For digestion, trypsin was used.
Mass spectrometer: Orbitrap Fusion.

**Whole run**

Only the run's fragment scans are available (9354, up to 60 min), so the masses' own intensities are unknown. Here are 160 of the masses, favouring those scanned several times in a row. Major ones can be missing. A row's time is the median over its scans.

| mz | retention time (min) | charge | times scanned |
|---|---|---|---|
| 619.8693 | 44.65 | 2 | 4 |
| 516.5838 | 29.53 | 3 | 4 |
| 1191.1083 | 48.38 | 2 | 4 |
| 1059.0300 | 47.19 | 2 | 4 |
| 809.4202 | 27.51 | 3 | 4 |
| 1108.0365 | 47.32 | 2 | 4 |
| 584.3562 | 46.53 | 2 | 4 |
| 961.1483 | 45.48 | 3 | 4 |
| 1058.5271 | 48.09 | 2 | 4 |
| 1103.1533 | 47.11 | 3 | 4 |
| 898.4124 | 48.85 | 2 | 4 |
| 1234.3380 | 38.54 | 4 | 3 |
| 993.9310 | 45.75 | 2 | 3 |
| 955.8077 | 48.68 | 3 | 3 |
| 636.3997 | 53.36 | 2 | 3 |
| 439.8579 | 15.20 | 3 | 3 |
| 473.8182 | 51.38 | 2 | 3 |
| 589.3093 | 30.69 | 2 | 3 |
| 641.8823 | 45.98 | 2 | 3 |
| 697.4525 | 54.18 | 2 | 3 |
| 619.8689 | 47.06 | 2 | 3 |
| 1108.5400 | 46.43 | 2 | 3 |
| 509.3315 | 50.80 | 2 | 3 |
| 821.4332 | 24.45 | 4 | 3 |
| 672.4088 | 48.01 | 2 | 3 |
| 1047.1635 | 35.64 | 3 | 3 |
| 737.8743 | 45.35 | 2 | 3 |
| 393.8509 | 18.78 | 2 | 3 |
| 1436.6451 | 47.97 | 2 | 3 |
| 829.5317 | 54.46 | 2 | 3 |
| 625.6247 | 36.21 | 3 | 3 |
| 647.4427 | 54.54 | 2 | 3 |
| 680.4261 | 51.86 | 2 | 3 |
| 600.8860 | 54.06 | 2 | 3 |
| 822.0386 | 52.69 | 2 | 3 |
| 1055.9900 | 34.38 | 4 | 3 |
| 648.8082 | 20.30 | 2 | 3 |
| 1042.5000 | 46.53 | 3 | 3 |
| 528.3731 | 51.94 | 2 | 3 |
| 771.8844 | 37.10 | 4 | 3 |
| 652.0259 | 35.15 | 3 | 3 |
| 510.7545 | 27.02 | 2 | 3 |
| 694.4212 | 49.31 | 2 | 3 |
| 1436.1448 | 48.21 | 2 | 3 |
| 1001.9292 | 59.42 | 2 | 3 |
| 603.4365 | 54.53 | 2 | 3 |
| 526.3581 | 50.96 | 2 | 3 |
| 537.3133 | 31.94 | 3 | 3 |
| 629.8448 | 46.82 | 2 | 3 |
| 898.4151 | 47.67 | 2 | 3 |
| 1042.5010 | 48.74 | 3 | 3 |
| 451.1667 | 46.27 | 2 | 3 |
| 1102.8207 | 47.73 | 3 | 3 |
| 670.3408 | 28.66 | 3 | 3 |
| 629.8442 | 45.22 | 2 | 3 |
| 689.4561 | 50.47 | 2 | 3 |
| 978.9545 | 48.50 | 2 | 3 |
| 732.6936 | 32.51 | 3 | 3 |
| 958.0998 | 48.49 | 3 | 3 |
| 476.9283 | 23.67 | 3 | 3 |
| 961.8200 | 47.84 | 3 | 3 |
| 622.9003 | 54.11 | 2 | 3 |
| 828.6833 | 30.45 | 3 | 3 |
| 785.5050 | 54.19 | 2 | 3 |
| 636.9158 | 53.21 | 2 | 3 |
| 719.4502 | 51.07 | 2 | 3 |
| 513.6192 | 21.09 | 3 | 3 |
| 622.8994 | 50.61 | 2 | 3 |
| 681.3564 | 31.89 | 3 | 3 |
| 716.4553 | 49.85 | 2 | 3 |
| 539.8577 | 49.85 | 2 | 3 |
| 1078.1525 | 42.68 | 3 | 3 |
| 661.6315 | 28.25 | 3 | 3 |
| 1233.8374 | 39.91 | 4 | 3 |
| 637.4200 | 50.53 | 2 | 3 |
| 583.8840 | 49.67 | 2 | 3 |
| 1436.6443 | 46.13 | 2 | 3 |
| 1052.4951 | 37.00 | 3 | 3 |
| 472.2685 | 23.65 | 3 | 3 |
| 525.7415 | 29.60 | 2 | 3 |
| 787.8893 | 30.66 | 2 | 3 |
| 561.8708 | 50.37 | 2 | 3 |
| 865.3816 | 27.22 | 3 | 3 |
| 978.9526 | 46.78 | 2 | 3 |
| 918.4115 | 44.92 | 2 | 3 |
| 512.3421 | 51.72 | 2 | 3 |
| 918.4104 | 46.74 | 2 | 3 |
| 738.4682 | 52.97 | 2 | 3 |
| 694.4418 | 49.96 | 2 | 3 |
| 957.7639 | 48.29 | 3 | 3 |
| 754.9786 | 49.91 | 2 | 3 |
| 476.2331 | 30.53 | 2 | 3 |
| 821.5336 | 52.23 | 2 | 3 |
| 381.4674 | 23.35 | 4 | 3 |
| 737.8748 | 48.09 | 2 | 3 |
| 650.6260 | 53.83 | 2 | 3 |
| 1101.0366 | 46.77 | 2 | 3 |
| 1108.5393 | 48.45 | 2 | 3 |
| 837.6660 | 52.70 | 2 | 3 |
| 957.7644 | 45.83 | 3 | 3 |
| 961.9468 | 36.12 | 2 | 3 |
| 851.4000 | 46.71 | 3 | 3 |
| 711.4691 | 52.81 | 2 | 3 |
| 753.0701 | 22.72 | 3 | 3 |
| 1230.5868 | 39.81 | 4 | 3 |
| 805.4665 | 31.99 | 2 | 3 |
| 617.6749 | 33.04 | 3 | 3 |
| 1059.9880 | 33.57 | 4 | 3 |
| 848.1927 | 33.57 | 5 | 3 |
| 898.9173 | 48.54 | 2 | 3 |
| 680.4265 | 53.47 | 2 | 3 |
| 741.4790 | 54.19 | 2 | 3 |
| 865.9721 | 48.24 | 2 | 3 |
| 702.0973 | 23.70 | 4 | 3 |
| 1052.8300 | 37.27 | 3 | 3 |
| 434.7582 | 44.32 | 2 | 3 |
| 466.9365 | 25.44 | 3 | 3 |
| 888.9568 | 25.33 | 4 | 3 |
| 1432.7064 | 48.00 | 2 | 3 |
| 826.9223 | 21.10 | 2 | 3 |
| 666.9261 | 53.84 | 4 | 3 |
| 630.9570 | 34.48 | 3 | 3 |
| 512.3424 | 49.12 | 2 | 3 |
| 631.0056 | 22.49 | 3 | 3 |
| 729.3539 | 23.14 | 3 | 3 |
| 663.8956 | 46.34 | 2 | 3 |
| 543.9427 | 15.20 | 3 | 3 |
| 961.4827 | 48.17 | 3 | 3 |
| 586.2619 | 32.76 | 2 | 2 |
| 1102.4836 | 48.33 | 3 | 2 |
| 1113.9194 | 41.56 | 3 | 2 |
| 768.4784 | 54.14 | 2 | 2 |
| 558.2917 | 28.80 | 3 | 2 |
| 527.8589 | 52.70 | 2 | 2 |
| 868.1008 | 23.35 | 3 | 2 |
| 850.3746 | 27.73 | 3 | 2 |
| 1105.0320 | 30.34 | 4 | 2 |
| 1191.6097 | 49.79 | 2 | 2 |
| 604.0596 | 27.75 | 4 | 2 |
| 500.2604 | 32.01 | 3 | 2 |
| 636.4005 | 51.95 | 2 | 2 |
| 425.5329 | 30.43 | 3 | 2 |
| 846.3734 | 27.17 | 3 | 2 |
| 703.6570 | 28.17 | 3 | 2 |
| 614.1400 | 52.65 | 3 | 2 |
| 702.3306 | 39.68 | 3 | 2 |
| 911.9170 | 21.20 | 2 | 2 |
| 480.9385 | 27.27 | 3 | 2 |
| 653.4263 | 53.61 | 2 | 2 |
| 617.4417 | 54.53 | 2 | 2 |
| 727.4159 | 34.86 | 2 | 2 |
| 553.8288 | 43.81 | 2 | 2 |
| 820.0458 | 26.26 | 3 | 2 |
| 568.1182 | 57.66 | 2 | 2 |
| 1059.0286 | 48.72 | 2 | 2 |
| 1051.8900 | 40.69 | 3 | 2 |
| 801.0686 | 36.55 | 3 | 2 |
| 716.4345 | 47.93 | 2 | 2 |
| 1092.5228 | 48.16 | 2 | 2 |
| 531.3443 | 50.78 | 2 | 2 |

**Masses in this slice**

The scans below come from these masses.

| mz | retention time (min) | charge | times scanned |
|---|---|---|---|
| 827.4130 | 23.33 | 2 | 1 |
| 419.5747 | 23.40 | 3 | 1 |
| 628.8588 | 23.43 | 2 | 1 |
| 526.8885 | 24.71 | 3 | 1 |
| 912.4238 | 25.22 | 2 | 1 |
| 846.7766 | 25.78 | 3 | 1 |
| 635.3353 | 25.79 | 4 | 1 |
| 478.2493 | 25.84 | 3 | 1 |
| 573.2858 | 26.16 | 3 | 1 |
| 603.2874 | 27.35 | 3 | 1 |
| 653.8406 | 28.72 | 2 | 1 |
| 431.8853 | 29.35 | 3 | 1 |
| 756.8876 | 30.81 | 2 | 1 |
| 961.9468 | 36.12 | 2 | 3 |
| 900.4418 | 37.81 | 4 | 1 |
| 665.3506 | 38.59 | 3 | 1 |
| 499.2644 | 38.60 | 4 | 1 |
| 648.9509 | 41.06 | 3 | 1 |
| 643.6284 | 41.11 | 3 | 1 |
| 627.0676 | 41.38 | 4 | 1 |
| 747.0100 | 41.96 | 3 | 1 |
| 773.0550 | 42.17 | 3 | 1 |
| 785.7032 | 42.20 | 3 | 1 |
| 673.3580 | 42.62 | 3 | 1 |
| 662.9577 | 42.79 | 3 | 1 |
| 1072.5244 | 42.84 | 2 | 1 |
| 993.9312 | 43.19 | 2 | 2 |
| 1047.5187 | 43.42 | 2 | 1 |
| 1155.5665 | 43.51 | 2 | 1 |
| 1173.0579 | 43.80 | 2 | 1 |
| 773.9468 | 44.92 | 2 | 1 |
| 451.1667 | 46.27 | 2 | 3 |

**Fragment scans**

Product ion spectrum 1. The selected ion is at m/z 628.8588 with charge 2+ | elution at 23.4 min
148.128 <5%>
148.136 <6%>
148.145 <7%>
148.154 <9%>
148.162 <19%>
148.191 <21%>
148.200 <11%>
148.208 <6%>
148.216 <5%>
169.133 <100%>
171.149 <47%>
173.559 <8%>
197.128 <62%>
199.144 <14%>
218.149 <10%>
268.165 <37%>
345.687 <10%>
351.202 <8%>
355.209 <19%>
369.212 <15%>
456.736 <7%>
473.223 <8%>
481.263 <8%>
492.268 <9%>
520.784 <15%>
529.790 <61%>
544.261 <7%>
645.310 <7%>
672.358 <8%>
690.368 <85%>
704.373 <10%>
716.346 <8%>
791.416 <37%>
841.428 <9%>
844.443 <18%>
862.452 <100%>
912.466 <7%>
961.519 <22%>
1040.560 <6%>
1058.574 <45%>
Interpreted peaks:
ion	m/z
y2 +AK	218.149
y3 +H	355.209
y4 +H	492.268
y6 +PT	690.368
y6 2+	345.687
y7 +T	791.416
y8 +A	862.452
y9 +V	961.519
y9 2+	481.263
y10 +P	1058.574
y10 2+	529.790
b2 +VV	199.144
y6-H2O	672.358
y8-H2O	844.443
y10-H2O	1040.560
y10-H2O 2+	520.784
a2	171.149
internal-VP-CO	169.133
internal-VP	197.128
internal-PVA	268.165
internal-PVAT	369.212
internal-PTHH	473.223
internal-PTHHA	544.261
Suggested sequence: VVPVATPTHHAK
Estimated probability: 99%

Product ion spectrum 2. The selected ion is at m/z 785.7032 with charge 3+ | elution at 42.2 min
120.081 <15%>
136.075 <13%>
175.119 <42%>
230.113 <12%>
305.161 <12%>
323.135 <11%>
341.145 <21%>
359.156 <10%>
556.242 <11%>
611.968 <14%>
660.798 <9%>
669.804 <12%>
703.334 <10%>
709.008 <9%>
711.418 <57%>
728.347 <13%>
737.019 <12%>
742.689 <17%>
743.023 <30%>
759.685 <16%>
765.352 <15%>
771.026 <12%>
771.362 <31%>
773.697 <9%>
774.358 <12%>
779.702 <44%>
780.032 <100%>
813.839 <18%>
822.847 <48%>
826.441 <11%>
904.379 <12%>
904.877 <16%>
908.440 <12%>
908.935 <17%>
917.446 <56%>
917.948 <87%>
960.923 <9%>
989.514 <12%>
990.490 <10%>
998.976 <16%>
Interpreted peaks: nothing assigned
Suggested sequence: not identified

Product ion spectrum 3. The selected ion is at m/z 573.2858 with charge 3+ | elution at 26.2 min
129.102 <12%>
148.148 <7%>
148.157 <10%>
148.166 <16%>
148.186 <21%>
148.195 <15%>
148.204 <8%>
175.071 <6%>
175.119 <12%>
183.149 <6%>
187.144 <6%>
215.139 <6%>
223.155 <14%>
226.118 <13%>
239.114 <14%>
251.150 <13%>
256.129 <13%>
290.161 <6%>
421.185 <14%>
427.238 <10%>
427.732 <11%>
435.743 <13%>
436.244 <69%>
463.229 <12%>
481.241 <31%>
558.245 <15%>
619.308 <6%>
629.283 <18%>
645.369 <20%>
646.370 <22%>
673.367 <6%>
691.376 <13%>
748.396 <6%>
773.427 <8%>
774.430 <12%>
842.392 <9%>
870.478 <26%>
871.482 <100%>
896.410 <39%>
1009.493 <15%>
Interpreted peaks:
ion	m/z
y3 +C[Carbamidomethyl]NK	421.185
y4 +H	558.245
y5 +A	629.283
y7 +NV	842.392
y11 2+	619.308
b2 +HT	239.114
b4 +LE	481.241
b6 +PL	691.376
b7 +G	748.396
y1-H2O	129.102
b4-H2O	463.229
b6-H2O	673.367
Suggested sequence: HTLEPLGQNVAHC[Carbamidomethyl]NK
Estimated probability: 99%

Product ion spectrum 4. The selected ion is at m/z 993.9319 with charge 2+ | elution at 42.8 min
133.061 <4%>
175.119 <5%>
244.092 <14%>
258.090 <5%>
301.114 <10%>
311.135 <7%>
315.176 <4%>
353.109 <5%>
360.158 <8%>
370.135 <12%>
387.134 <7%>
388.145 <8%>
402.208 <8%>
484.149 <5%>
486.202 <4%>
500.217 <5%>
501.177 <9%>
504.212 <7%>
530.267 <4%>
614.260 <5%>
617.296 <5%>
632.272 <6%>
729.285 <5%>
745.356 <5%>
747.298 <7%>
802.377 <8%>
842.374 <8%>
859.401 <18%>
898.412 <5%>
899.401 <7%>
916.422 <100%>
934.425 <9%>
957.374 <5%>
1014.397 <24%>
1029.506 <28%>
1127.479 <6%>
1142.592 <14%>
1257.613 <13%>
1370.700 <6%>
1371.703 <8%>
Interpreted peaks:
ion	m/z
y1 +R	175.119
y9	957.374
y10 +G	1014.397
y11 +I	1127.479
b2 +DQ	244.092
b3 +G	301.114
b4 +S	388.145
b6 +ML	632.272
b7 +D	747.298
y3-H3PO4	315.176
y4-H3PO4	402.208
y5-H3PO4	530.267
y7-H3PO4	745.356
y8-H3PO4	802.377
y9-H3PO4	859.401
y10-H3PO4	916.422
y11-H3PO4	1029.506
y12-H3PO4	1142.592
y13-H3PO4	1257.613
y14-H3PO4	1370.700
b4-H2O	370.135
b5-H2O	501.177
b6-H2O	614.260
b7-H2O	729.285
b8-H2O	842.374
internal-MLD	360.158
y14-H3PO4 isotope	1371.703
Suggested sequence: DQGSMLDLIGGGSQQSAS[Phospho]R
Estimated probability: 80%
Other possibilities: DQGSMLDLIGGGSQQS[Phospho]ASR, 20%

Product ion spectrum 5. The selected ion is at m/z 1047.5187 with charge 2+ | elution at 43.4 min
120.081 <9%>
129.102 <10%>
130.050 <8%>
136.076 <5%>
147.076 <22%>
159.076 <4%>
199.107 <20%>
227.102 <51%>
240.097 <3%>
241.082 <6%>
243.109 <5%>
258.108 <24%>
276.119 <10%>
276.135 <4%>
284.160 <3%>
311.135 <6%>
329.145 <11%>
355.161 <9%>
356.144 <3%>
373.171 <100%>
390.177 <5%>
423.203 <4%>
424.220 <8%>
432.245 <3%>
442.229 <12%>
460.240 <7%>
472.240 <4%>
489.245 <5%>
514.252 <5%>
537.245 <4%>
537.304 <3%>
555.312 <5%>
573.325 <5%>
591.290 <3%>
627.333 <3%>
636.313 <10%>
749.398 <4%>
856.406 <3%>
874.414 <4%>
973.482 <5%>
Interpreted peaks:
ion	m/z
y1 +Q	147.076
y2 +E	276.119
y3 +P	373.171
y4 +V	472.240
b2 +SA	159.076
b5 +STI	460.240
b6 +I	573.325
b9 +ADD	874.414
b10 +V	973.482
y1-NH3	130.050
y2-H2O	258.108
y3-H2O	355.161
y3-NH3	356.144
b4-H2O	329.145
b5-H2O	442.229
b6-H2O	555.312
b9-H2O	856.406
a5	432.245
internal-PE-CO	199.107
internal-PE	227.102
internal-QN	243.109
internal-FQ	276.135
internal-FQN	390.177
internal-FFQ	423.203
internal-FQNV	489.245
internal-FFQN	537.245
Imm-F	120.081
Suggested sequence: SASTIIADDVIFFQNVPEQ
Estimated probability: 99%

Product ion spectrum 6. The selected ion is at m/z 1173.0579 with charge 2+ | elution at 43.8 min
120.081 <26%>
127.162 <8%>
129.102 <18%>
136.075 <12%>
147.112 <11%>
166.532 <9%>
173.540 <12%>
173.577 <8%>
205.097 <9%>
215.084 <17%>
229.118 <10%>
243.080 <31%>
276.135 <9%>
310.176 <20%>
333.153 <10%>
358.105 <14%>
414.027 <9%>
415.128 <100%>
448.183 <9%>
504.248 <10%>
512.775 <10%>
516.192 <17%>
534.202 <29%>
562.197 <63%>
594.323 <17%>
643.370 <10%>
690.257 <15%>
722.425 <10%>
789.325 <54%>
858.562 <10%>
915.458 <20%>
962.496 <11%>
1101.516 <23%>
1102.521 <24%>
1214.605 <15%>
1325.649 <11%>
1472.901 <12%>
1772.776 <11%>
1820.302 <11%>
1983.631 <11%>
Interpreted peaks:
ion	m/z
y1 +K	147.112
y2 +Y	310.176
y5 +GQV	594.323
y8 +GTY	915.458
y10 +GE	1101.516
y11 +I	1214.605
b2 +C[Pyro-carbamidomethyl]V	243.080
b3 +D	358.105
b4 +G	415.128
b5 +F	562.197
b6 +Q	690.257
b7 +V	789.325
y1-H2O	129.102
y12-NH3	1325.649
a2	215.084
a5	534.202
internal-GF	205.097
internal-FQ	276.135
internal-GFQ	333.153
internal-DGFQ	448.183
Imm-F	120.081
Imm-Y	136.075
y10 isotope	1102.521
Suggested sequence: C[Pyro-carbamidomethyl]VDGFQVITQIGEGTYGQVYK
Estimated probability: 75%

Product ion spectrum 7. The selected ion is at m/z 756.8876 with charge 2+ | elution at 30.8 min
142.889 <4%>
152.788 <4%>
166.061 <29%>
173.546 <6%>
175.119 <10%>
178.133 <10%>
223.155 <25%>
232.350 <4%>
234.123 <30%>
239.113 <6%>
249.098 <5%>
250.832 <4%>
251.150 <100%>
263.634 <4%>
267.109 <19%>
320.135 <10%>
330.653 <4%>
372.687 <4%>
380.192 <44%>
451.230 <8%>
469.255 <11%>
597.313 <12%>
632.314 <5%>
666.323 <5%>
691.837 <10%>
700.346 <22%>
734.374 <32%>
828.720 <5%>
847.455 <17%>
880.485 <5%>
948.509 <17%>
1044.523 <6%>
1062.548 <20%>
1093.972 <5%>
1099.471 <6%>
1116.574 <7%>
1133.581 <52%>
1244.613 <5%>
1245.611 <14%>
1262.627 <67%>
Interpreted peaks:
ion	m/z
y1 +R	175.119
y3 +FF	469.255
y4 +Q	597.313
y5 +H	734.374
y6 +L	847.455
y7 +T	948.509
y8 +N	1062.548
y9 +A	1133.581
y10 +E	1262.627
y11 2+ +H	700.346
b2 +LH	251.150
b3 +E	380.192
b4 +A	451.230
b6 +NT	666.323
b9 +LHQ	1044.523
y10-H2O	1244.613
y10-NH3	1245.611
y11-NH3 2+	691.837
a2	223.155
internal-HE-CO	239.113
internal-HE-H2O	249.098
internal-HE	267.109
Suggested sequence: LHEANTLHQFFR
Estimated probability: 99%

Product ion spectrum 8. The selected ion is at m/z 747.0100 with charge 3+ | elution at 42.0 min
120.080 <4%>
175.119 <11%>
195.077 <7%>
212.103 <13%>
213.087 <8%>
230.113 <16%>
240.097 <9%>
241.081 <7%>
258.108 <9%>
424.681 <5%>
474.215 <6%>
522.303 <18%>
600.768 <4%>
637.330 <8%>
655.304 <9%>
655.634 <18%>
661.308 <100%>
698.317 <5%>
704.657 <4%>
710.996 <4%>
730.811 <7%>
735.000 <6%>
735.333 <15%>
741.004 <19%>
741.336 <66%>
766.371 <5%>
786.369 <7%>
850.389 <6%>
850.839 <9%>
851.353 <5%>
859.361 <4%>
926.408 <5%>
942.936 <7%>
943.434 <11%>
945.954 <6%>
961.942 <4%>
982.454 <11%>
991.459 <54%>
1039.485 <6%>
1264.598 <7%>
Interpreted peaks: nothing assigned
Suggested sequence: unknown

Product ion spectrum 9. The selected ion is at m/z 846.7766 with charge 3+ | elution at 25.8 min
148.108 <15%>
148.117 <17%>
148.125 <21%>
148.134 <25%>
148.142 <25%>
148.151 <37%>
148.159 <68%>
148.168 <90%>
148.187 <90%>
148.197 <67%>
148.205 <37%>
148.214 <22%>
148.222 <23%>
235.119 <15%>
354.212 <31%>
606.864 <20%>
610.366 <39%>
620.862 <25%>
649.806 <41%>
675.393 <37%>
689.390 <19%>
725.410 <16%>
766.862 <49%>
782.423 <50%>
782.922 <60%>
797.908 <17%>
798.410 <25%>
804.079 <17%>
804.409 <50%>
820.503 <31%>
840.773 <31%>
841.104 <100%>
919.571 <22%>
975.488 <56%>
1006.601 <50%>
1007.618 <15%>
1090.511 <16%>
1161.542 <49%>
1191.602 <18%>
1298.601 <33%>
Interpreted peaks:
ion	m/z
y9	975.488
y10 +D	1090.511
y11 +A	1161.542
y12 +H	1298.601
y12 2+	649.806
y14 2+ +PH	766.862
y23 2+	1191.602
b6	610.366
b7 2+ +P	354.212
b8 +I	820.503
b9 +V	919.571
b10 +S	1006.601
b12 2+ +PH	620.862
b13 2+ +H	689.390
b15 2+ +AD	782.423
precursor-H2O 3+	840.773
precursor-NH3 3+	841.104
internal-PH	235.119
b15 2+ isotope	782.922
Suggested sequence: RPTAAIPIVSPHHADSRPANSSEK
Estimated probability: 90%

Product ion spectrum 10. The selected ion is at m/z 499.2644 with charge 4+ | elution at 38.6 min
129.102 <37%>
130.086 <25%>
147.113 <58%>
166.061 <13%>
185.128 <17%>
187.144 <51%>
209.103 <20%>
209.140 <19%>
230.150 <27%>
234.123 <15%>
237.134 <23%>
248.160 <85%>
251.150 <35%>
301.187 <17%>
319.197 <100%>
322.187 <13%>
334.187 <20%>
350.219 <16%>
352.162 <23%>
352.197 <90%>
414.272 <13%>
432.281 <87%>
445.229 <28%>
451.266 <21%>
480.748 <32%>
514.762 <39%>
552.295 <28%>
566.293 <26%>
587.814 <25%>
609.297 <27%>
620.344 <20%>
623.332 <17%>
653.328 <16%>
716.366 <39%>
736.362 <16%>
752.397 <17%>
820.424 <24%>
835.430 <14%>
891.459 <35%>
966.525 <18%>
Interpreted peaks:
ion	m/z
y1 +K	147.113
y2 +T	248.160
y3 +A	319.197
y4 +L	432.281
y6 +GM	620.344
y8 +AE	820.424
y9 +A	891.459
y10 2+ +H	514.762
b3 +TIH	352.197
b4 +V	451.266
b5 +D	566.293
b6 +S	653.328
b9 +TVL	966.525
b10 2+ +H	552.295
b11 2+ +A	587.814
b12 2+ +A	623.332
b14 2+ +EG	716.366
y1-H2O	129.102
y1-NH3	130.086
y2-H2O	230.150
y3-H2O	301.187
y4-H2O	414.272
b3-H2O	334.187
b7-H2O	736.362
b8-H2O	835.430
a2	187.144
internal-LA	185.128
internal-HA	209.103
internal-HV-CO	209.140
internal-HV	237.134
internal-IH	251.150
internal-LHA	322.187
internal-IHV	350.219
internal-HVD	352.162
Suggested sequence: TIHVDSTVLHAAEGMLATK
Estimated probability: 99%

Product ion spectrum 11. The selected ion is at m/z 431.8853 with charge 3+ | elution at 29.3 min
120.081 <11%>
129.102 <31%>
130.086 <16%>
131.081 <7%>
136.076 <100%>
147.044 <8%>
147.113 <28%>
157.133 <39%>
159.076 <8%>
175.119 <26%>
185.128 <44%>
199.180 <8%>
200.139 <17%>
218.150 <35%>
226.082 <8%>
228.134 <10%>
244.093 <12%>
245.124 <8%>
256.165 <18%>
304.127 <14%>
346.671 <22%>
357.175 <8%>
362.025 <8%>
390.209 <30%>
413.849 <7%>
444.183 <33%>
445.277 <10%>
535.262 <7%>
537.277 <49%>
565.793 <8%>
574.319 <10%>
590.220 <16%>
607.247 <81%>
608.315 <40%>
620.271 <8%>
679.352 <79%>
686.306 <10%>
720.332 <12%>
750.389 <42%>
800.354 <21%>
Interpreted peaks:
ion	m/z
y1 +K	147.113
y2 +A	218.150
y4 +NI	445.277
y5 +E	574.319
y9 2+	537.277
y10 2+ +G	565.793
b5	607.247
b5 2+	304.127
b6 +I	720.332
y1-H2O	129.102
y1-NH3	130.086
y2-H2O	200.139
b5-NH3	590.220
internal-IEN	357.175
internal-GRDD	444.183
Imm-Y	136.076
Suggested sequence: YGRDDIENIAK
Estimated probability: 99%

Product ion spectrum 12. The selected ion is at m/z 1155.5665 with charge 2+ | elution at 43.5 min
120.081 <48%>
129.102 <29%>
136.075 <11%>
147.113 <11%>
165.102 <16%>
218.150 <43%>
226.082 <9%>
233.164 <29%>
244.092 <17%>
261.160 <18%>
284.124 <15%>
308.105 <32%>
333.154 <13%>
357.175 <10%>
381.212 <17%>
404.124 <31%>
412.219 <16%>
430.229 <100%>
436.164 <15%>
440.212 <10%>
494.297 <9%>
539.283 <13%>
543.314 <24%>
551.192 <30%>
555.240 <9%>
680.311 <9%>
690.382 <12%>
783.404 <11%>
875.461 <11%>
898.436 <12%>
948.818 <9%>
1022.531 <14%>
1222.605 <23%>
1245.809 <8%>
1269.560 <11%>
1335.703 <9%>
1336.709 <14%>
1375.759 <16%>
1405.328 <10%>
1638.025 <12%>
Interpreted peaks:
ion	m/z
y1 +K	147.113
y2 +A	218.150
y4 +PD	430.229
y5 +L	543.314
y6 +F	690.382
y8 +GQ	875.461
y9 +F	1022.531
y11 +AE	1222.605
y12 +L	1335.703
b2 +LF	261.160
y1-H2O	129.102
y4-H2O	412.219
a2	233.164
internal-EN-H2O	226.082
internal-EN	244.092
internal-PDA	284.124
internal-FGQ	333.154
Imm-F	120.081
y12 isotope	1336.709
Suggested sequence: LFENQDDLLAEFGQFLPDAK
Estimated probability: 99%

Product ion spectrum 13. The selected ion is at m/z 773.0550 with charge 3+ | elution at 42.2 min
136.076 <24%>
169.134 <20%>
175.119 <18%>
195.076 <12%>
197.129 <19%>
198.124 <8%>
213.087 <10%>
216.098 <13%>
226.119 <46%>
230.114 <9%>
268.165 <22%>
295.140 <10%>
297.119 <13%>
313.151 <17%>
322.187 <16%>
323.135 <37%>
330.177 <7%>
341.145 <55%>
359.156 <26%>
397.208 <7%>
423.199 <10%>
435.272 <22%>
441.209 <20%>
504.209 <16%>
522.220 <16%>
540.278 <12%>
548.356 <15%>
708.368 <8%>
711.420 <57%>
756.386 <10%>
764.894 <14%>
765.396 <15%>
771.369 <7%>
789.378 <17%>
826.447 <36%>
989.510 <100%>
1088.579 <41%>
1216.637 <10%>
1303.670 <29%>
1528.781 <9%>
Interpreted peaks:
ion	m/z
y1 +R	175.119
y2 +F	322.187
y3 +L	435.272
y4 +I	548.356
y5 +Y	711.420
y6 +D	826.447
y7 +Y	989.510
y8 +V	1088.579
y9 +Q	1216.637
y10 +S	1303.670
y12 +PQ	1528.781
y12 2+	764.894
b3 +ETQ	359.156
b4 +Y	522.220
b7 +PVA	789.378
y12-NH3 2+	756.386
b2-H2O	213.087
b3-H2O	341.145
b4-H2O	504.209
b7-H2O	771.369
internal-PV-CO	169.134
internal-PV	197.129
internal-PQ-CO	198.124
internal-QS	216.098
internal-PQ	226.119
internal-TQ	230.114
internal-PVA	268.165
internal-PQS-H2O	295.140
internal-PQS	313.151
internal-PQSQ	441.209
internal-PQSQV	540.278
Imm-Y	136.076
y12 2+ isotope	765.396
Suggested sequence: ETQYPVAPQSQVYDYILFR
Estimated probability: 99%

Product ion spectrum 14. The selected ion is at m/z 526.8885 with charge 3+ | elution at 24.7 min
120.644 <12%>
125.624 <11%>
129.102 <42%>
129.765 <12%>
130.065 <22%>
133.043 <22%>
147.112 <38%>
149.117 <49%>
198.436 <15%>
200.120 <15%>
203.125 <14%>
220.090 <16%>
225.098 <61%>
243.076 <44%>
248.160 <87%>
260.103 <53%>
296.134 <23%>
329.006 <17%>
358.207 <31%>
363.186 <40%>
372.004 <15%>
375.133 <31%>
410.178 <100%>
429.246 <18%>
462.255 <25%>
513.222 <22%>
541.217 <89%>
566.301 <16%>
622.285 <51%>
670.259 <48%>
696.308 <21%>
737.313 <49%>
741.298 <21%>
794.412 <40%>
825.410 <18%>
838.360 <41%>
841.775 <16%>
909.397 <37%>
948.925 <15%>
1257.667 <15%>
Interpreted peaks:
ion	m/z
y1 +K	147.112
y2 +T	248.160
y3 +D	363.186
y4 +V	462.255
y5 +C[Carbamidomethyl]	622.285
y6 +D	737.313
y7 +T	838.360
y8 +A	909.397
b2 +SH	225.098
b3 +A	296.134
b4 +N	410.178
b5 +M	541.217
b6 +E	670.259
b7 +A	741.298
y1-H2O	129.102
a5	513.222
internal-NME	375.133
Imm-C(cam)	133.043
Suggested sequence: SHANMEATDC[Carbamidomethyl]VDTK
Estimated probability: 99%

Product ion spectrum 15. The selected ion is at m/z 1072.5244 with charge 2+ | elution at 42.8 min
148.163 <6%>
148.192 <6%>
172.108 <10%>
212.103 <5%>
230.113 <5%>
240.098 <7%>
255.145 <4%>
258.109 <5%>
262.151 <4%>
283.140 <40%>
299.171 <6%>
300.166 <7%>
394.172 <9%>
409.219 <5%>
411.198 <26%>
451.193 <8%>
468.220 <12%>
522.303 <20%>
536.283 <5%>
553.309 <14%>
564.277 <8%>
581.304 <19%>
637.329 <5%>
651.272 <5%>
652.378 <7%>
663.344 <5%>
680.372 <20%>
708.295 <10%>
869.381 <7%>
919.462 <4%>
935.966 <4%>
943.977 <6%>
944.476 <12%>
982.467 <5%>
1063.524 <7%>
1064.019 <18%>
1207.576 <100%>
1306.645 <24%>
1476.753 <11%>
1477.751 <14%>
Interpreted peaks:
ion	m/z
y2 +SR	262.151
y3 +F	409.219
y4 +L	522.303
y5 +D	637.329
y7 +CE	869.381
y8 +L	982.467
y10 +PQ	1207.576
y11 +V	1306.645
y13 +GI	1476.753
y17 2+	943.977
b2 +QE	258.109
b2-H2O	240.098
b4-H2O	394.172
b6-NH3	651.272
b7-NH3	708.295
b9-H2O	919.462
a2	230.113
precursor-H2O 2+	1063.524
precursor-NH3 2+	1064.019
internal-PGQ	283.140
internal-QGI	299.171
internal-PGQQ	411.198
internal-PGQQG	468.220
internal-PGQQGI	581.304
y17 2+ isotope	944.476
y13 isotope	1477.751
Suggested sequence: QEPGQQGIVPQLCEDLFSR
Estimated probability: 99%

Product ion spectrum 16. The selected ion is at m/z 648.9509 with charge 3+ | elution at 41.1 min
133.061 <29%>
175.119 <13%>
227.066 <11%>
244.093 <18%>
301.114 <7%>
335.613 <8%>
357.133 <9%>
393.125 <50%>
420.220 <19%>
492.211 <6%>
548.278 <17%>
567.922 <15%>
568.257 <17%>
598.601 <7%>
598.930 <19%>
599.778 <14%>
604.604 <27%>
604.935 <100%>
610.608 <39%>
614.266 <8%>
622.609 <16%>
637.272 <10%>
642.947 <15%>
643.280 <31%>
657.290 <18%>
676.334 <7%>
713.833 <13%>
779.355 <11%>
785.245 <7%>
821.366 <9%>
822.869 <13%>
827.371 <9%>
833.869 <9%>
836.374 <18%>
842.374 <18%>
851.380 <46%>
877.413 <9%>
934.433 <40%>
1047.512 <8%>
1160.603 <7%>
Interpreted peaks:
ion	m/z
y1 +R	175.119
y4 +SAS	420.220
y5 +Q	548.278
y6 +Q	676.334
y9 +GGS	877.413
y10 +G	934.433
y11 +I	1047.512
y12 +L	1160.603
y13 2+ +D[Cation:Ca]	657.290
y14 2+ +L	713.833
y15 2+ +M	779.355
y16 2+ +S	822.869
y17 2+ +G	851.380
y17 3+	567.922
y18 3+ +Q	610.608
b2 +DQ	244.093
b3 +G	301.114
b7	785.245
y17-H2O 2+	842.374
b2-NH3	227.066
precursor-H2O 3+	642.947
precursor-NH3 3+	643.280
y17 3+ isotope	568.257
Suggested sequence: DQGSMLDLIGGGSQQSASR + a calcium ion in place of two protons (+37.947 Da) (site open)
Estimated probability: 90%

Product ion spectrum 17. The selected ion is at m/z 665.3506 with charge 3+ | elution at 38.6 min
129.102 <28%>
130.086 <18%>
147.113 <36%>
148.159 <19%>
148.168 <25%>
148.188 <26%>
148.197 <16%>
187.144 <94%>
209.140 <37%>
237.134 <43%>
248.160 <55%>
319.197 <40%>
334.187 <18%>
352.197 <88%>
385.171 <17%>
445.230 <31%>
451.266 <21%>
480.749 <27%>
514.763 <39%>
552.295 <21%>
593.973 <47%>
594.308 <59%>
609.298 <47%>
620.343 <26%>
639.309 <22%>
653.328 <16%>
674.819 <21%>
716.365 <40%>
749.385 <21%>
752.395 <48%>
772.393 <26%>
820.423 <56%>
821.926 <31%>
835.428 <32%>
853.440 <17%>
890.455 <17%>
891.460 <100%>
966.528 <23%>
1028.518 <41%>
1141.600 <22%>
Same neutral mass as scan 10, in a different charge state and at about the same time. The peaks in common include that scan's b14 2+, y1, y2, y3, y6, y8, y9 and y10 2+.
Interpreted peaks:
ion	m/z
y1 +K	147.113
y2 +T	248.160
y3 +A	319.197
y6 +GML	620.343
y7 +E	749.385
y8 +A	820.423
y9 +A	891.460
y10 +H	1028.518
y10 2+	514.763
y11 +L	1141.600
y15 2+	772.393
y16 2+ +V	821.926
y17 2+ +H	890.455
y17 3+	593.973
b3 +TIH	352.197
b4 +V	451.266
b6 +DS	653.328
b8 +TV	853.440
b9 +L	966.528
b10 2+ +H	552.295
b14 2+	716.365
y1-H2O	129.102
y1-NH3	130.086
b3-H2O	334.187
b8-H2O	835.428
a2	187.144
internal-HV-CO	209.140
internal-HV	237.134
y17 3+ isotope	594.308
Suggested sequence: TIHVDSTVLHAAEGMLATK
Estimated probability: 99%

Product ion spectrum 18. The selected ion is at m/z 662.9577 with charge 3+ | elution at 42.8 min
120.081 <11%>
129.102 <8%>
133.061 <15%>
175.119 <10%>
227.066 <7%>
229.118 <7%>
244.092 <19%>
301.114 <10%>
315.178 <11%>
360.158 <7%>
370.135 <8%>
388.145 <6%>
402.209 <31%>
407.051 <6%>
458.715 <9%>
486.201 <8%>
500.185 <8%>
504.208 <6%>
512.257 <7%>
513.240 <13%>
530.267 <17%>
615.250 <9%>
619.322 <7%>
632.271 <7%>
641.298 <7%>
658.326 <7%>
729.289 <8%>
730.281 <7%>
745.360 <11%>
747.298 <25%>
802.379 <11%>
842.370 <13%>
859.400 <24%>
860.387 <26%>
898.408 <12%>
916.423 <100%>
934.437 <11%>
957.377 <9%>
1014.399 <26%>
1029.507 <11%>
Compared with scan 16, the neutral mass is about 42.02 Da heavier. Shared peaks include that scan's b2, b3 and y1.
Interpreted peaks:
ion	m/z
y1 +R	175.119
y4 +SAS[Phospho]	500.185
y9	957.377
y10 +G	1014.399
b2 +DQ	244.092
b3 +G	301.114
b4 +S	388.145
b6 +ML	632.271
b7 +D	747.298
b8 +L	860.387
y3-H3PO4	315.178
y4-H3PO4	402.209
y5-H3PO4	530.267
y6-H3PO4	658.326
y7-H3PO4	745.360
y8-H3PO4	802.379
y9-H3PO4	859.400
y10-H3PO4	916.423
y10-H3PO4 2+	458.715
y11-H3PO4	1029.507
b2-NH3	227.066
b4-H2O	370.135
b6-NH3	615.250
b7-H2O	729.289
b8-H2O	842.370
internal-LD	229.118
internal-MLD	360.158
Suggested sequence: DQGSMLDLIGGGSQQSAS[Phospho]R
Estimated probability: 85%
Other possibilities: DQGSMLDLIGGGSQQS[Phospho]ASR, 10%

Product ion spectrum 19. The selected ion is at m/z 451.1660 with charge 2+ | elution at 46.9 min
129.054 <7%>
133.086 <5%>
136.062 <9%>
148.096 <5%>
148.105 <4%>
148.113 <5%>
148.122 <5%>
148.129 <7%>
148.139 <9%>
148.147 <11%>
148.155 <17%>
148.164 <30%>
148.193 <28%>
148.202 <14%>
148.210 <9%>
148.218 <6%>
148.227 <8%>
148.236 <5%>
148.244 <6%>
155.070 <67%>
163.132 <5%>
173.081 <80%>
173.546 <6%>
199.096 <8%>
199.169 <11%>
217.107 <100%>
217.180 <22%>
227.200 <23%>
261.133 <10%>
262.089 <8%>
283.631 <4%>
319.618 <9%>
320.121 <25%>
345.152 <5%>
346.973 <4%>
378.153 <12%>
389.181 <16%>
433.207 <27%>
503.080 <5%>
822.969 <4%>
Interpreted peaks: nothing assigned
Suggested sequence: unidentified

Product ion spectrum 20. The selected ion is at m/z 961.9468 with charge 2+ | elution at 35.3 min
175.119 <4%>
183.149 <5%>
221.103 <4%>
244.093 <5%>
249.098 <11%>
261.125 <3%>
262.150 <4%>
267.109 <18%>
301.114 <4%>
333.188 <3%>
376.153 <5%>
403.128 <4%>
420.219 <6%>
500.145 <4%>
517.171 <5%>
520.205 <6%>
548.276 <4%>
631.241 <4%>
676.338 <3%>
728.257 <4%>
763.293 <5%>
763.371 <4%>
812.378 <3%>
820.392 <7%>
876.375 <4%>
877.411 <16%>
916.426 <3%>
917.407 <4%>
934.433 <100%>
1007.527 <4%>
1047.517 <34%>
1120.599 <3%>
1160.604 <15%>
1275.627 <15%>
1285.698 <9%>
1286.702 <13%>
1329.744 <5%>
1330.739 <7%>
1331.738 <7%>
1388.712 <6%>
Compared with scan 16, this peptide measures about 21.95 Da lighter. The peaks in common include that scan's y1, y4, y5, y6, y9, y10, y11 and y12. Shifted by that mass: scan 16's b7 to 763.293.
Interpreted peaks:
ion	m/z
y1 +R	175.119
y2 +S	262.150
y3 +A	333.188
y4 +S	420.219
y5 +Q	548.276
y6 +Q	676.338
y7 +S	763.371
y8 +G	820.392
y9 +G	877.411
y10 +G	934.433
y11 +I	1047.517
y12 +L	1160.604
y13 +D	1275.627
y14 +L	1388.712
b2 +DQ	244.093
b3 +G	301.114
b7	763.293
b8 +L	876.375
y10-H2O	916.426
y10-NH3	917.407
b5-H2O	517.171
b6-NH3	631.241
b8-CH4SO	812.378
internal-M[Oxidation]L	261.125
internal-M[Oxidation]LD	376.153
Suggested sequence: DQGSM[Oxidation]LDLIGGGSQQSASR
Estimated probability: 99%

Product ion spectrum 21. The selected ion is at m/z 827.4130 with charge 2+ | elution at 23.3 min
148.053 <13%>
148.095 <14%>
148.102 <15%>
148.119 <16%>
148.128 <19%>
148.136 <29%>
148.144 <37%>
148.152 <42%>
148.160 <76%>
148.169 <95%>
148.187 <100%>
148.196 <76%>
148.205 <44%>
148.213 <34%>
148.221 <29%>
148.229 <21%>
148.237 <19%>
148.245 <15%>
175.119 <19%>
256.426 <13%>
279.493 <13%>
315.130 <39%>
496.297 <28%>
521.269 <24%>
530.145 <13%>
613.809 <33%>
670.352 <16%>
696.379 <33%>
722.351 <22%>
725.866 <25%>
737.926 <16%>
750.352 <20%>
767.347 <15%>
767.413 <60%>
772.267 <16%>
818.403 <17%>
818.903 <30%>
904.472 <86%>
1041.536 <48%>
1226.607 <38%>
Interpreted peaks:
ion	m/z
y1 +R	175.119
y4 +HAL	496.297
y6 +AE	696.379
y7 +A	767.413
y8 +H	904.472
y9 +H	1041.536
y9 2+	521.269
y11 +GQ	1226.607
y11 2+	613.809
y12 2+ +L	670.352
b3 +ADQ	315.130
b7	750.352
y13-NH3 2+	725.866
precursor-H2O 2+	818.403
precursor-NH3 2+	818.903
Suggested sequence: ADQLGQHHAAEHALR
Estimated probability: 99%

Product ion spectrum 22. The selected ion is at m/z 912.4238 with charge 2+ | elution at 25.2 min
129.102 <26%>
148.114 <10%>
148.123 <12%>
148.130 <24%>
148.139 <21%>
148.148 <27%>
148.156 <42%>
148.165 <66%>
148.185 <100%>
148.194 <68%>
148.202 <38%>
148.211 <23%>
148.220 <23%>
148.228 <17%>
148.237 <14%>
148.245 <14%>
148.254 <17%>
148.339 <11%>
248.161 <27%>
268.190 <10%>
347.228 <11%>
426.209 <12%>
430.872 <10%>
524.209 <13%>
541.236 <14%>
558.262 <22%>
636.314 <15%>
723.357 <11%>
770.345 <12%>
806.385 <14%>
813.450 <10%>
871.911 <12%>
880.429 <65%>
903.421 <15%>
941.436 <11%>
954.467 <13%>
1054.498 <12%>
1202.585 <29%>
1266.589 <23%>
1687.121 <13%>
Interpreted peaks:
ion	m/z
y2 +TK	248.161
y3 +V	347.228
y6 +SSD	636.314
y7 +S	723.357
y9 +AM[Oxidation]	941.436
y10 +L	1054.498
y12 +PD	1266.589
b5	558.262
b7 +PD	770.345
b9 +LA	954.467
y1-H2O	129.102
y8-CH4SO	806.385
y12-CH4SO	1202.585
b4-H2O	426.209
b5-NH3	541.236
precursor-CH4SO 2+	880.429
precursor-H2O 2+	903.421
Suggested sequence: KNNSNPDLAM[Oxidation]SSSDVTK
Estimated probability: 99%

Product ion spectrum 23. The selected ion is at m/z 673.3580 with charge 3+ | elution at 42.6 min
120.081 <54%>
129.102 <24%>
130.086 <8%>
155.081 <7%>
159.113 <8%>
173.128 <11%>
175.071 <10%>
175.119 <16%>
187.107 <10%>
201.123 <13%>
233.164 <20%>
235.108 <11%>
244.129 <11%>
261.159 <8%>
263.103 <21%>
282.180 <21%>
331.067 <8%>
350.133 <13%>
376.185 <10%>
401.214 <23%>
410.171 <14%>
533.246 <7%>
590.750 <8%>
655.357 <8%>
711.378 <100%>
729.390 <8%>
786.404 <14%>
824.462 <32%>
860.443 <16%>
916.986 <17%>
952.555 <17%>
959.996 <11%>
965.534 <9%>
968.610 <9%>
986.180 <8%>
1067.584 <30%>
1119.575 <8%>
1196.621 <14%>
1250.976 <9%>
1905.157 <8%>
Interpreted peaks:
ion	m/z
y1 +R	175.119
y3 +PE	401.214
y6 +PNV	711.378
y7 +L	824.462
y8 +K	952.555
y9 +D	1067.584
y10 +E	1196.621
y11 2+ +L	655.357
y13 2+ +DF	786.404
y16 2+ +SLF	959.996
b2 +VS	187.107
b3-H2O	282.180
a2	159.113
internal-SL-CO	173.128
internal-SL	201.123
internal-LF-CO	233.164
internal-FD-CO	235.108
internal-DK	244.129
internal-LF	261.159
internal-FD	263.103
internal-LFD	376.185
internal-FDF	410.171
Imm-F	120.081
Suggested sequence: VSLFDFLEDKLPNVPER
Estimated probability: 99%

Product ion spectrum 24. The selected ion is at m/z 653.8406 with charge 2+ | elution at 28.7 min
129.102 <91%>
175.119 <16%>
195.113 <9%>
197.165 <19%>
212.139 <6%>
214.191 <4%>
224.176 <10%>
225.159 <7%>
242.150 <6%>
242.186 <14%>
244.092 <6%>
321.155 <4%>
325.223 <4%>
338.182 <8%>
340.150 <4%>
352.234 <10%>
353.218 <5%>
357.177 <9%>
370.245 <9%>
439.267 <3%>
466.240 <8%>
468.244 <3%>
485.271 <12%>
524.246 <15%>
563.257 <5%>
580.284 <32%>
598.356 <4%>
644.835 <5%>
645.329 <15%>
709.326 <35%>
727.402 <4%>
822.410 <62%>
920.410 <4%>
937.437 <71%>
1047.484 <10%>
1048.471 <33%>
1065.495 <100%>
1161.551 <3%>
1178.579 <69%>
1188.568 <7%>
Interpreted peaks:
ion	m/z
y1 +R	175.119
y8	937.437
y10 +AG	1065.495
y11 +L	1178.579
b2 +KL	242.186
b4 +AG	370.245
y8-NH3	920.410
y10-H2O	1047.484
y10-NH3	1048.471
y10-H2O 2+	524.246
y11-NH3	1161.551
b2-H2O	224.176
b2-NH3	225.159
b4-H2O	352.234
b4-NH3	353.218
a2	214.191
precursor-H2O 2+	644.835
precursor-NH3 2+	645.329
internal-LAG	242.150
Suggested sequence: KLAGLSESSVC[Carbamidomethyl]R
Estimated probability: 90%

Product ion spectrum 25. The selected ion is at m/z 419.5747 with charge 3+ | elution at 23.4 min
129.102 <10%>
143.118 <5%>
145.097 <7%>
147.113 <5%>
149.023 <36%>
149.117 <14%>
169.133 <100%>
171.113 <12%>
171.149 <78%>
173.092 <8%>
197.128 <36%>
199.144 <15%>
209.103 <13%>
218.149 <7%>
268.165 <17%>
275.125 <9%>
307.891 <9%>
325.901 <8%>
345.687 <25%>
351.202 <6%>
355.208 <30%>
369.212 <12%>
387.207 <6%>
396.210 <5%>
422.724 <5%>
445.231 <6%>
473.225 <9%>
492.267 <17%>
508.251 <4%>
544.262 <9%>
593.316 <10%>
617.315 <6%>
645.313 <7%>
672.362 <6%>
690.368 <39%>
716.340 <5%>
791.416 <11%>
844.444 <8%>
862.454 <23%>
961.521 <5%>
Same neutral mass as scan 1, in a different charge state and at about the same time. The peaks in common include that scan's y2, y3, y4, y6, y6 2+, y7, y8 and y9.
Interpreted peaks:
ion	m/z
y1 +K	147.113
y2 +A	218.149
y3 +H	355.208
y4 +H	492.267
y5 +T	593.316
y6 +P	690.368
y6 2+	345.687
y7 +T	791.416
y7 2+	396.210
y8 +A	862.454
y9 +V	961.521
b2 +VV	199.144
y1-H2O	129.102
y6-H2O	672.362
y7-H2O 2+	387.207
y8-H2O	844.444
y8-H2O 2+	422.724
a2	171.149
internal-VA-CO	143.118
internal-AT-CO	145.097
internal-VP-CO	169.133
internal-VA	171.113
internal-AT	173.092
internal-VP	197.128
internal-HA	209.103
internal-PVA	268.165
internal-HH	275.125
internal-PVAT	369.212
internal-PTHH	473.225
internal-PTHHA	544.262
Suggested sequence: VVPVATPTHHAK
Estimated probability: 99%

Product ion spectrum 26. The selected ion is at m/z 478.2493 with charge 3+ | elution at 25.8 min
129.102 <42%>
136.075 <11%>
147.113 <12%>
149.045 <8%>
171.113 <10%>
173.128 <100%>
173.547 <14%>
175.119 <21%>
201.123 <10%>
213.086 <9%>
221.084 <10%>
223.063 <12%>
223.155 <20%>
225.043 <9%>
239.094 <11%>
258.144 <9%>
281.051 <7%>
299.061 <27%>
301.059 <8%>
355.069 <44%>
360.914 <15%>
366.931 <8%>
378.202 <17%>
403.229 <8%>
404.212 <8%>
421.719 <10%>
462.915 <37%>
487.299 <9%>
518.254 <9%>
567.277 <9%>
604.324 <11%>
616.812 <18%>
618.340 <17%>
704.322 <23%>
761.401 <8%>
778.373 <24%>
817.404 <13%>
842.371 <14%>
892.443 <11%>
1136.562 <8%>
Interpreted peaks:
ion	m/z
y1 +K	147.113
y6	761.401
y7 +M	892.443
y10 2+ +PDK	616.812
b2 +TV	201.123
y1-H2O	129.102
y2-H2O	258.144
a2	173.128
Suggested sequence: TVPDKMDEIKEK
Estimated probability: 90%

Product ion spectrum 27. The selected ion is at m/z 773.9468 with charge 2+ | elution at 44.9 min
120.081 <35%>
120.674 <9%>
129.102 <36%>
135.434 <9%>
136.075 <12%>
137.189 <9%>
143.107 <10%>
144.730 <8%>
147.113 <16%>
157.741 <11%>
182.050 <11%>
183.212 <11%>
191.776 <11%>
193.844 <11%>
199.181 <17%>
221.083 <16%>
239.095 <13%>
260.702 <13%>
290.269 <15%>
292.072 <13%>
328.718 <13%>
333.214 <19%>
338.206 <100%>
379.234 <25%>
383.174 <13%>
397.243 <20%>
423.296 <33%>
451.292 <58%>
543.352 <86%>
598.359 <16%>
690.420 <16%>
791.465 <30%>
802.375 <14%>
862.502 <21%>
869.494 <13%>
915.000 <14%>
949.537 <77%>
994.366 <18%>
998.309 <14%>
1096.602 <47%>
Interpreted peaks:
ion	m/z
y1 +K	147.113
y3 +SV	333.214
y5 +PL	543.352
y6 +F	690.420
y7 +T	791.465
y8 +A	862.502
y9 +S	949.537
y10 +F	1096.602
b3 +[Gln->pyro-Glu]-QIL	338.206
b4 +L	451.292
b5 +F	598.359
y1-H2O	129.102
a4	423.296
internal-PLSV	397.243
Imm-F	120.081
Suggested sequence: [Gln->pyro-Glu]-QILLFSATFPLSVK
Estimated probability: 99%

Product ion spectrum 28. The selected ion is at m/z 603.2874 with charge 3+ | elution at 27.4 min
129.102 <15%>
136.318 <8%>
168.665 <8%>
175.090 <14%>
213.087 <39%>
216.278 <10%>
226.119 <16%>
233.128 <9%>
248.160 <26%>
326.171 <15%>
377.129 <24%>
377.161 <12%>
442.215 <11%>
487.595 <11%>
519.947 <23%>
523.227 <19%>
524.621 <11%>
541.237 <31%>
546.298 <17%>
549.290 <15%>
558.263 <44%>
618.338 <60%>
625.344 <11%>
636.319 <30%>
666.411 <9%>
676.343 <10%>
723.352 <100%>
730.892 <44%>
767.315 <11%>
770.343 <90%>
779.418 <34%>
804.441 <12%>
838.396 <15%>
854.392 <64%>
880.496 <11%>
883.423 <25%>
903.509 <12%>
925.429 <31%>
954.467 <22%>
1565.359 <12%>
Compared with scan 22, this peptide measures about 15.99 Da lighter. Shared peaks include that scan's b5, b7, b9, y2, y6 and y7. Shifted by that mass: scan 22's y9 to 925.429.
Interpreted peaks:
ion	m/z
y2 +TK	248.160
y5 +SDV	549.290
y6 +S	636.319
y7 +S	723.352
y8 +M	854.392
y9 +A	925.429
b5	558.263
b7 +PD	770.343
b8 +L	883.423
b8 2+	442.215
b9 +A	954.467
y1-H2O	129.102
b2-NH3	226.119
b5-NH3	541.237
b7-NH3 2+	377.161
internal-PD	213.087
internal-PDL	326.171
internal-SSSD	377.129
Suggested sequence: KNNSNPDLAMSSSDVTK
Estimated probability: 99%

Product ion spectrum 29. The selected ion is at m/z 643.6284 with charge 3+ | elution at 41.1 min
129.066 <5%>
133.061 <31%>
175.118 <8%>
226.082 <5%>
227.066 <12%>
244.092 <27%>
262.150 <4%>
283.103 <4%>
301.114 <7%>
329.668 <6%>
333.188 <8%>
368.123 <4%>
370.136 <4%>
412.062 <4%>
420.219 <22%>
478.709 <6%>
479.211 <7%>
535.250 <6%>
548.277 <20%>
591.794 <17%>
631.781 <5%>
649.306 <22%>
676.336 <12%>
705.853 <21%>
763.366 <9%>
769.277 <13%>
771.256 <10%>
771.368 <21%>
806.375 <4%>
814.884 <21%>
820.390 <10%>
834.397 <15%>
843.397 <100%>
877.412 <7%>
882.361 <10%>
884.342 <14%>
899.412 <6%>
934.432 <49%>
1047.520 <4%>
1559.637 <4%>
Against scan 20, this peptide measures about 5.98 Da heavier. The peaks in common include scan 20's y4, y5, y6, y7, y8, y9, y10 and y11. Shifted by that mass: scan 20's b7 to 769.277, b8 to 882.361.
Interpreted peaks:
ion	m/z
y1 +R	175.118
y2 +S	262.150
y3 +A	333.188
y4 +S	420.219
y5 +Q	548.277
y6 +Q	676.336
y7 +S	763.366
y8 +G	820.390
y9 +G	877.412
y10 +G	934.432
y11 +I	1047.520
y13 2+ +D[Cation:Na]L	649.306
y14 2+ +L	705.853
y15 2+ +M	771.368
y16 2+ +S	814.884
y17 2+ +G	843.397
b2 +DQ	244.092
b3 +G	301.114
b7	769.277
b8 +L	882.361
y6-H2O 2+	329.668
y16-NH3 2+	806.375
y17-H2O 2+	834.397
b2-H2O	226.082
b2-NH3	227.066
b3-H2O	283.103
b4-H2O	370.136
Suggested sequence: DQGSMLDLIGGGSQQSASR with a sodium ion in place of a proton (+21.982 Da); the site is not settled
Estimated probability: 90%

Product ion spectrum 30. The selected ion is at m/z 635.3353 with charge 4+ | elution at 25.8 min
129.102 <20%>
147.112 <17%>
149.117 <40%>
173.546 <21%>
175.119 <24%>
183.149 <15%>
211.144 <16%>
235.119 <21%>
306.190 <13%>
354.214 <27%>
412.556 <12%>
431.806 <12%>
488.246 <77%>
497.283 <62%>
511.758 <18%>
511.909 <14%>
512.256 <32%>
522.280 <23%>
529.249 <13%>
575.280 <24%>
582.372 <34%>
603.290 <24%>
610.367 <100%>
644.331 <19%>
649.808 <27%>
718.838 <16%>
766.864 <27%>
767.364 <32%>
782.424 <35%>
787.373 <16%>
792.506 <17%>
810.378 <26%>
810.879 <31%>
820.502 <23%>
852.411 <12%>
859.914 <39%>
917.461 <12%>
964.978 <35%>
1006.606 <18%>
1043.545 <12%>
Same neutral mass as scan 9, in a different charge state and at about the same time. Shared peaks include that scan's b6, b7 2+, b8, b10, b15 2+, y12 2+ and y14 2+.
Interpreted peaks:
ion	m/z
y1 +K	147.112
y9 2+	488.246
y12 2+ +HAD	649.808
y14 2+ +PH	766.864
y15 2+ +S	810.378
y16 2+ +V	859.914
y18 2+ +PI	964.978
b5	497.283
b6 +I	610.367
b7 2+ +P	354.214
b8 +I	820.502
b10 +VS	1006.606
b15 2+	782.424
y1-H2O	129.102
a6	582.372
a8	792.506
internal-IP-CO	183.149
internal-IP	211.144
internal-PH	235.119
y14 2+ isotope	767.364
y15 2+ isotope	810.879
Suggested sequence: RPTAAIPIVSPHHADSRPANSSEK
Estimated probability: 90%

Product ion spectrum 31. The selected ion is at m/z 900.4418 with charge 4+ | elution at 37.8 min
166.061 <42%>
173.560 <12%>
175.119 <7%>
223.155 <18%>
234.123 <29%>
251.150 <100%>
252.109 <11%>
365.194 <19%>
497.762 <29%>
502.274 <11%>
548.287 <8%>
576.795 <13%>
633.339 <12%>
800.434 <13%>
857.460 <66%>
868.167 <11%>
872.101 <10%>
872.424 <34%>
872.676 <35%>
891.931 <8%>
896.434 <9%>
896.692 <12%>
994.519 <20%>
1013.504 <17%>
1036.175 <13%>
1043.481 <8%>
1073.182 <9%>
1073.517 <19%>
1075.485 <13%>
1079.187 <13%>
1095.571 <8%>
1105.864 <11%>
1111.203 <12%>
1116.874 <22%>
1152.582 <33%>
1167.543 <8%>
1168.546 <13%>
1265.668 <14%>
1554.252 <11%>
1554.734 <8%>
Interpreted peaks:
ion	m/z
y1 +R	175.119
y4 +QQA	502.274
y7 +ANI	800.434
y8 +G	857.460
y9 +H	994.519
y9 2+	497.762
y10 +T	1095.571
y10 2+	548.287
y11 +G	1152.582
y11 2+	576.795
y12 +I	1265.668
y12 2+	633.339
y29 3+	1036.175
y31 3+ +NQ	1116.874
b2 +IH	251.150
b3 +N	365.194
b19 2+	1075.485
b21 2+ +LA	1167.543
a2	223.155
internal-HN	252.109
Suggested sequence: IHNQGGYTDEFSVREDLMGLAIGTHGANIQQAR
Estimated probability: 90%

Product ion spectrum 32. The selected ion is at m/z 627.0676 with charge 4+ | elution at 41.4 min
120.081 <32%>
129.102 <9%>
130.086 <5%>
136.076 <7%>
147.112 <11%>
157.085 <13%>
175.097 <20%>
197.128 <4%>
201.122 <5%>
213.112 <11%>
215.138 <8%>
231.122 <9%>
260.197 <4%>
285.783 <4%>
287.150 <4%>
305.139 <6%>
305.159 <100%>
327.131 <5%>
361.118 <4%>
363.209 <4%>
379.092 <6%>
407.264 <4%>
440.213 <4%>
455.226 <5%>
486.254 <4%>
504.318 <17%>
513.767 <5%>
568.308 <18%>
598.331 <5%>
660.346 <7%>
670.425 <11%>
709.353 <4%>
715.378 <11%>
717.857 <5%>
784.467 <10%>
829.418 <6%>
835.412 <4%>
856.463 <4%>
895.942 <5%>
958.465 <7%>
Interpreted peaks:
ion	m/z
y1 +K	147.112
y2 +I	260.197
y3 +F	407.264
y4 +P	504.318
y7 +GNC[Carbamidomethyl]	835.412
y11 2+	660.346
y12 2+ +D	717.857
y15 2+ +NEI	895.942
b4	455.226
b5 +I	568.308
b6 +F	715.378
b7 +N	829.418
b8 +E	958.465
y1-H2O	129.102
y1-NH3	130.086
y12-NH3 2+	709.353
internal-PND	327.131
internal-PNDI	440.213
internal-EIDK	486.254
Imm-F	120.081
Suggested sequence: KPNDIFNEIDKELNGNC[Carbamidomethyl]PFIK
Estimated probability: 99%

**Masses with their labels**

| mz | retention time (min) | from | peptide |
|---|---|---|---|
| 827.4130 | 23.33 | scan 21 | ADQLGQHHAAEHALR |
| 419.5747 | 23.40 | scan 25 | VVPVATPTHHAK |
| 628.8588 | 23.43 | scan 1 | VVPVATPTHHAK |
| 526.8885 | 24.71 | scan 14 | SHANMEATDC[Carbamidomethyl]VDTK |
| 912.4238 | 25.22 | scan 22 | KNNSNPDLAM[Oxidation]SSSDVTK |
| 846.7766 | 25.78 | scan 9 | RPTAAIPIVSPHHADSRPANSSEK |
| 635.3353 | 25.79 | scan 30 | RPTAAIPIVSPHHADSRPANSSEK |
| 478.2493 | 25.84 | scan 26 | TVPDKMDEIKEK |
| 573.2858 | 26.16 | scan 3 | HTLEPLGQNVAHC[Carbamidomethyl]NK |
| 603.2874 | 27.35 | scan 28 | KNNSNPDLAMSSSDVTK |
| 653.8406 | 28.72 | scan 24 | KLAGLSESSVC[Carbamidomethyl]R |
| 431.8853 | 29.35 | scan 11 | YGRDDIENIAK |
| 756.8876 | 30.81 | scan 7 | LHEANTLHQFFR |
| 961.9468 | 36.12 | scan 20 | DQGSM[Oxidation]LDLIGGGSQQSASR |
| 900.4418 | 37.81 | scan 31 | IHNQGGYTDEFSVREDLMGLAIGTHGANIQQAR |
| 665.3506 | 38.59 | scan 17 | TIHVDSTVLHAAEGMLATK |
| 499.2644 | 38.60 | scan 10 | TIHVDSTVLHAAEGMLATK |
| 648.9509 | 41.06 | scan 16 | DQGSMLDLIGGGSQQSASR with a calcium ion in place of two protons (+37.947 Da); the site is not settled |
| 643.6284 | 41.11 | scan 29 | DQGSMLDLIGGGSQQSASR with a sodium ion in place of a proton (+21.982 Da); the site is not settled |
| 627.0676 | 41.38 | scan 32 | KPNDIFNEIDKELNGNC[Carbamidomethyl]PFIK |
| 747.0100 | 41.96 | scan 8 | not assigned |
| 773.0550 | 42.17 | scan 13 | ETQYPVAPQSQVYDYILFR |
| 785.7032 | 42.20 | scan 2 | not assigned |
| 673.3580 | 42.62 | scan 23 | VSLFDFLEDKLPNVPER |
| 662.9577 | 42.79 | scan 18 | DQGSMLDLIGGGSQQSAS[Phospho]R (site uncertain) |
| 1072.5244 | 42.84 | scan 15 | QEPGQQGIVPQLCEDLFSR |
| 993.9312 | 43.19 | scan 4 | DQGSMLDLIGGGSQQSAS[Phospho]R (site uncertain) |
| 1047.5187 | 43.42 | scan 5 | SASTIIADDVIFFQNVPEQ |
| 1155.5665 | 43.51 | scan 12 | LFENQDDLLAEFGQFLPDAK |
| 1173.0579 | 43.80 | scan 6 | C[Pyro-carbamidomethyl]VDGFQVITQIGEGTYGQVYK (uncertain) |
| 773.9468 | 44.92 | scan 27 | [Gln->pyro-Glu]-QILLFSATFPLSVK |
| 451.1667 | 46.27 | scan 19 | not assigned |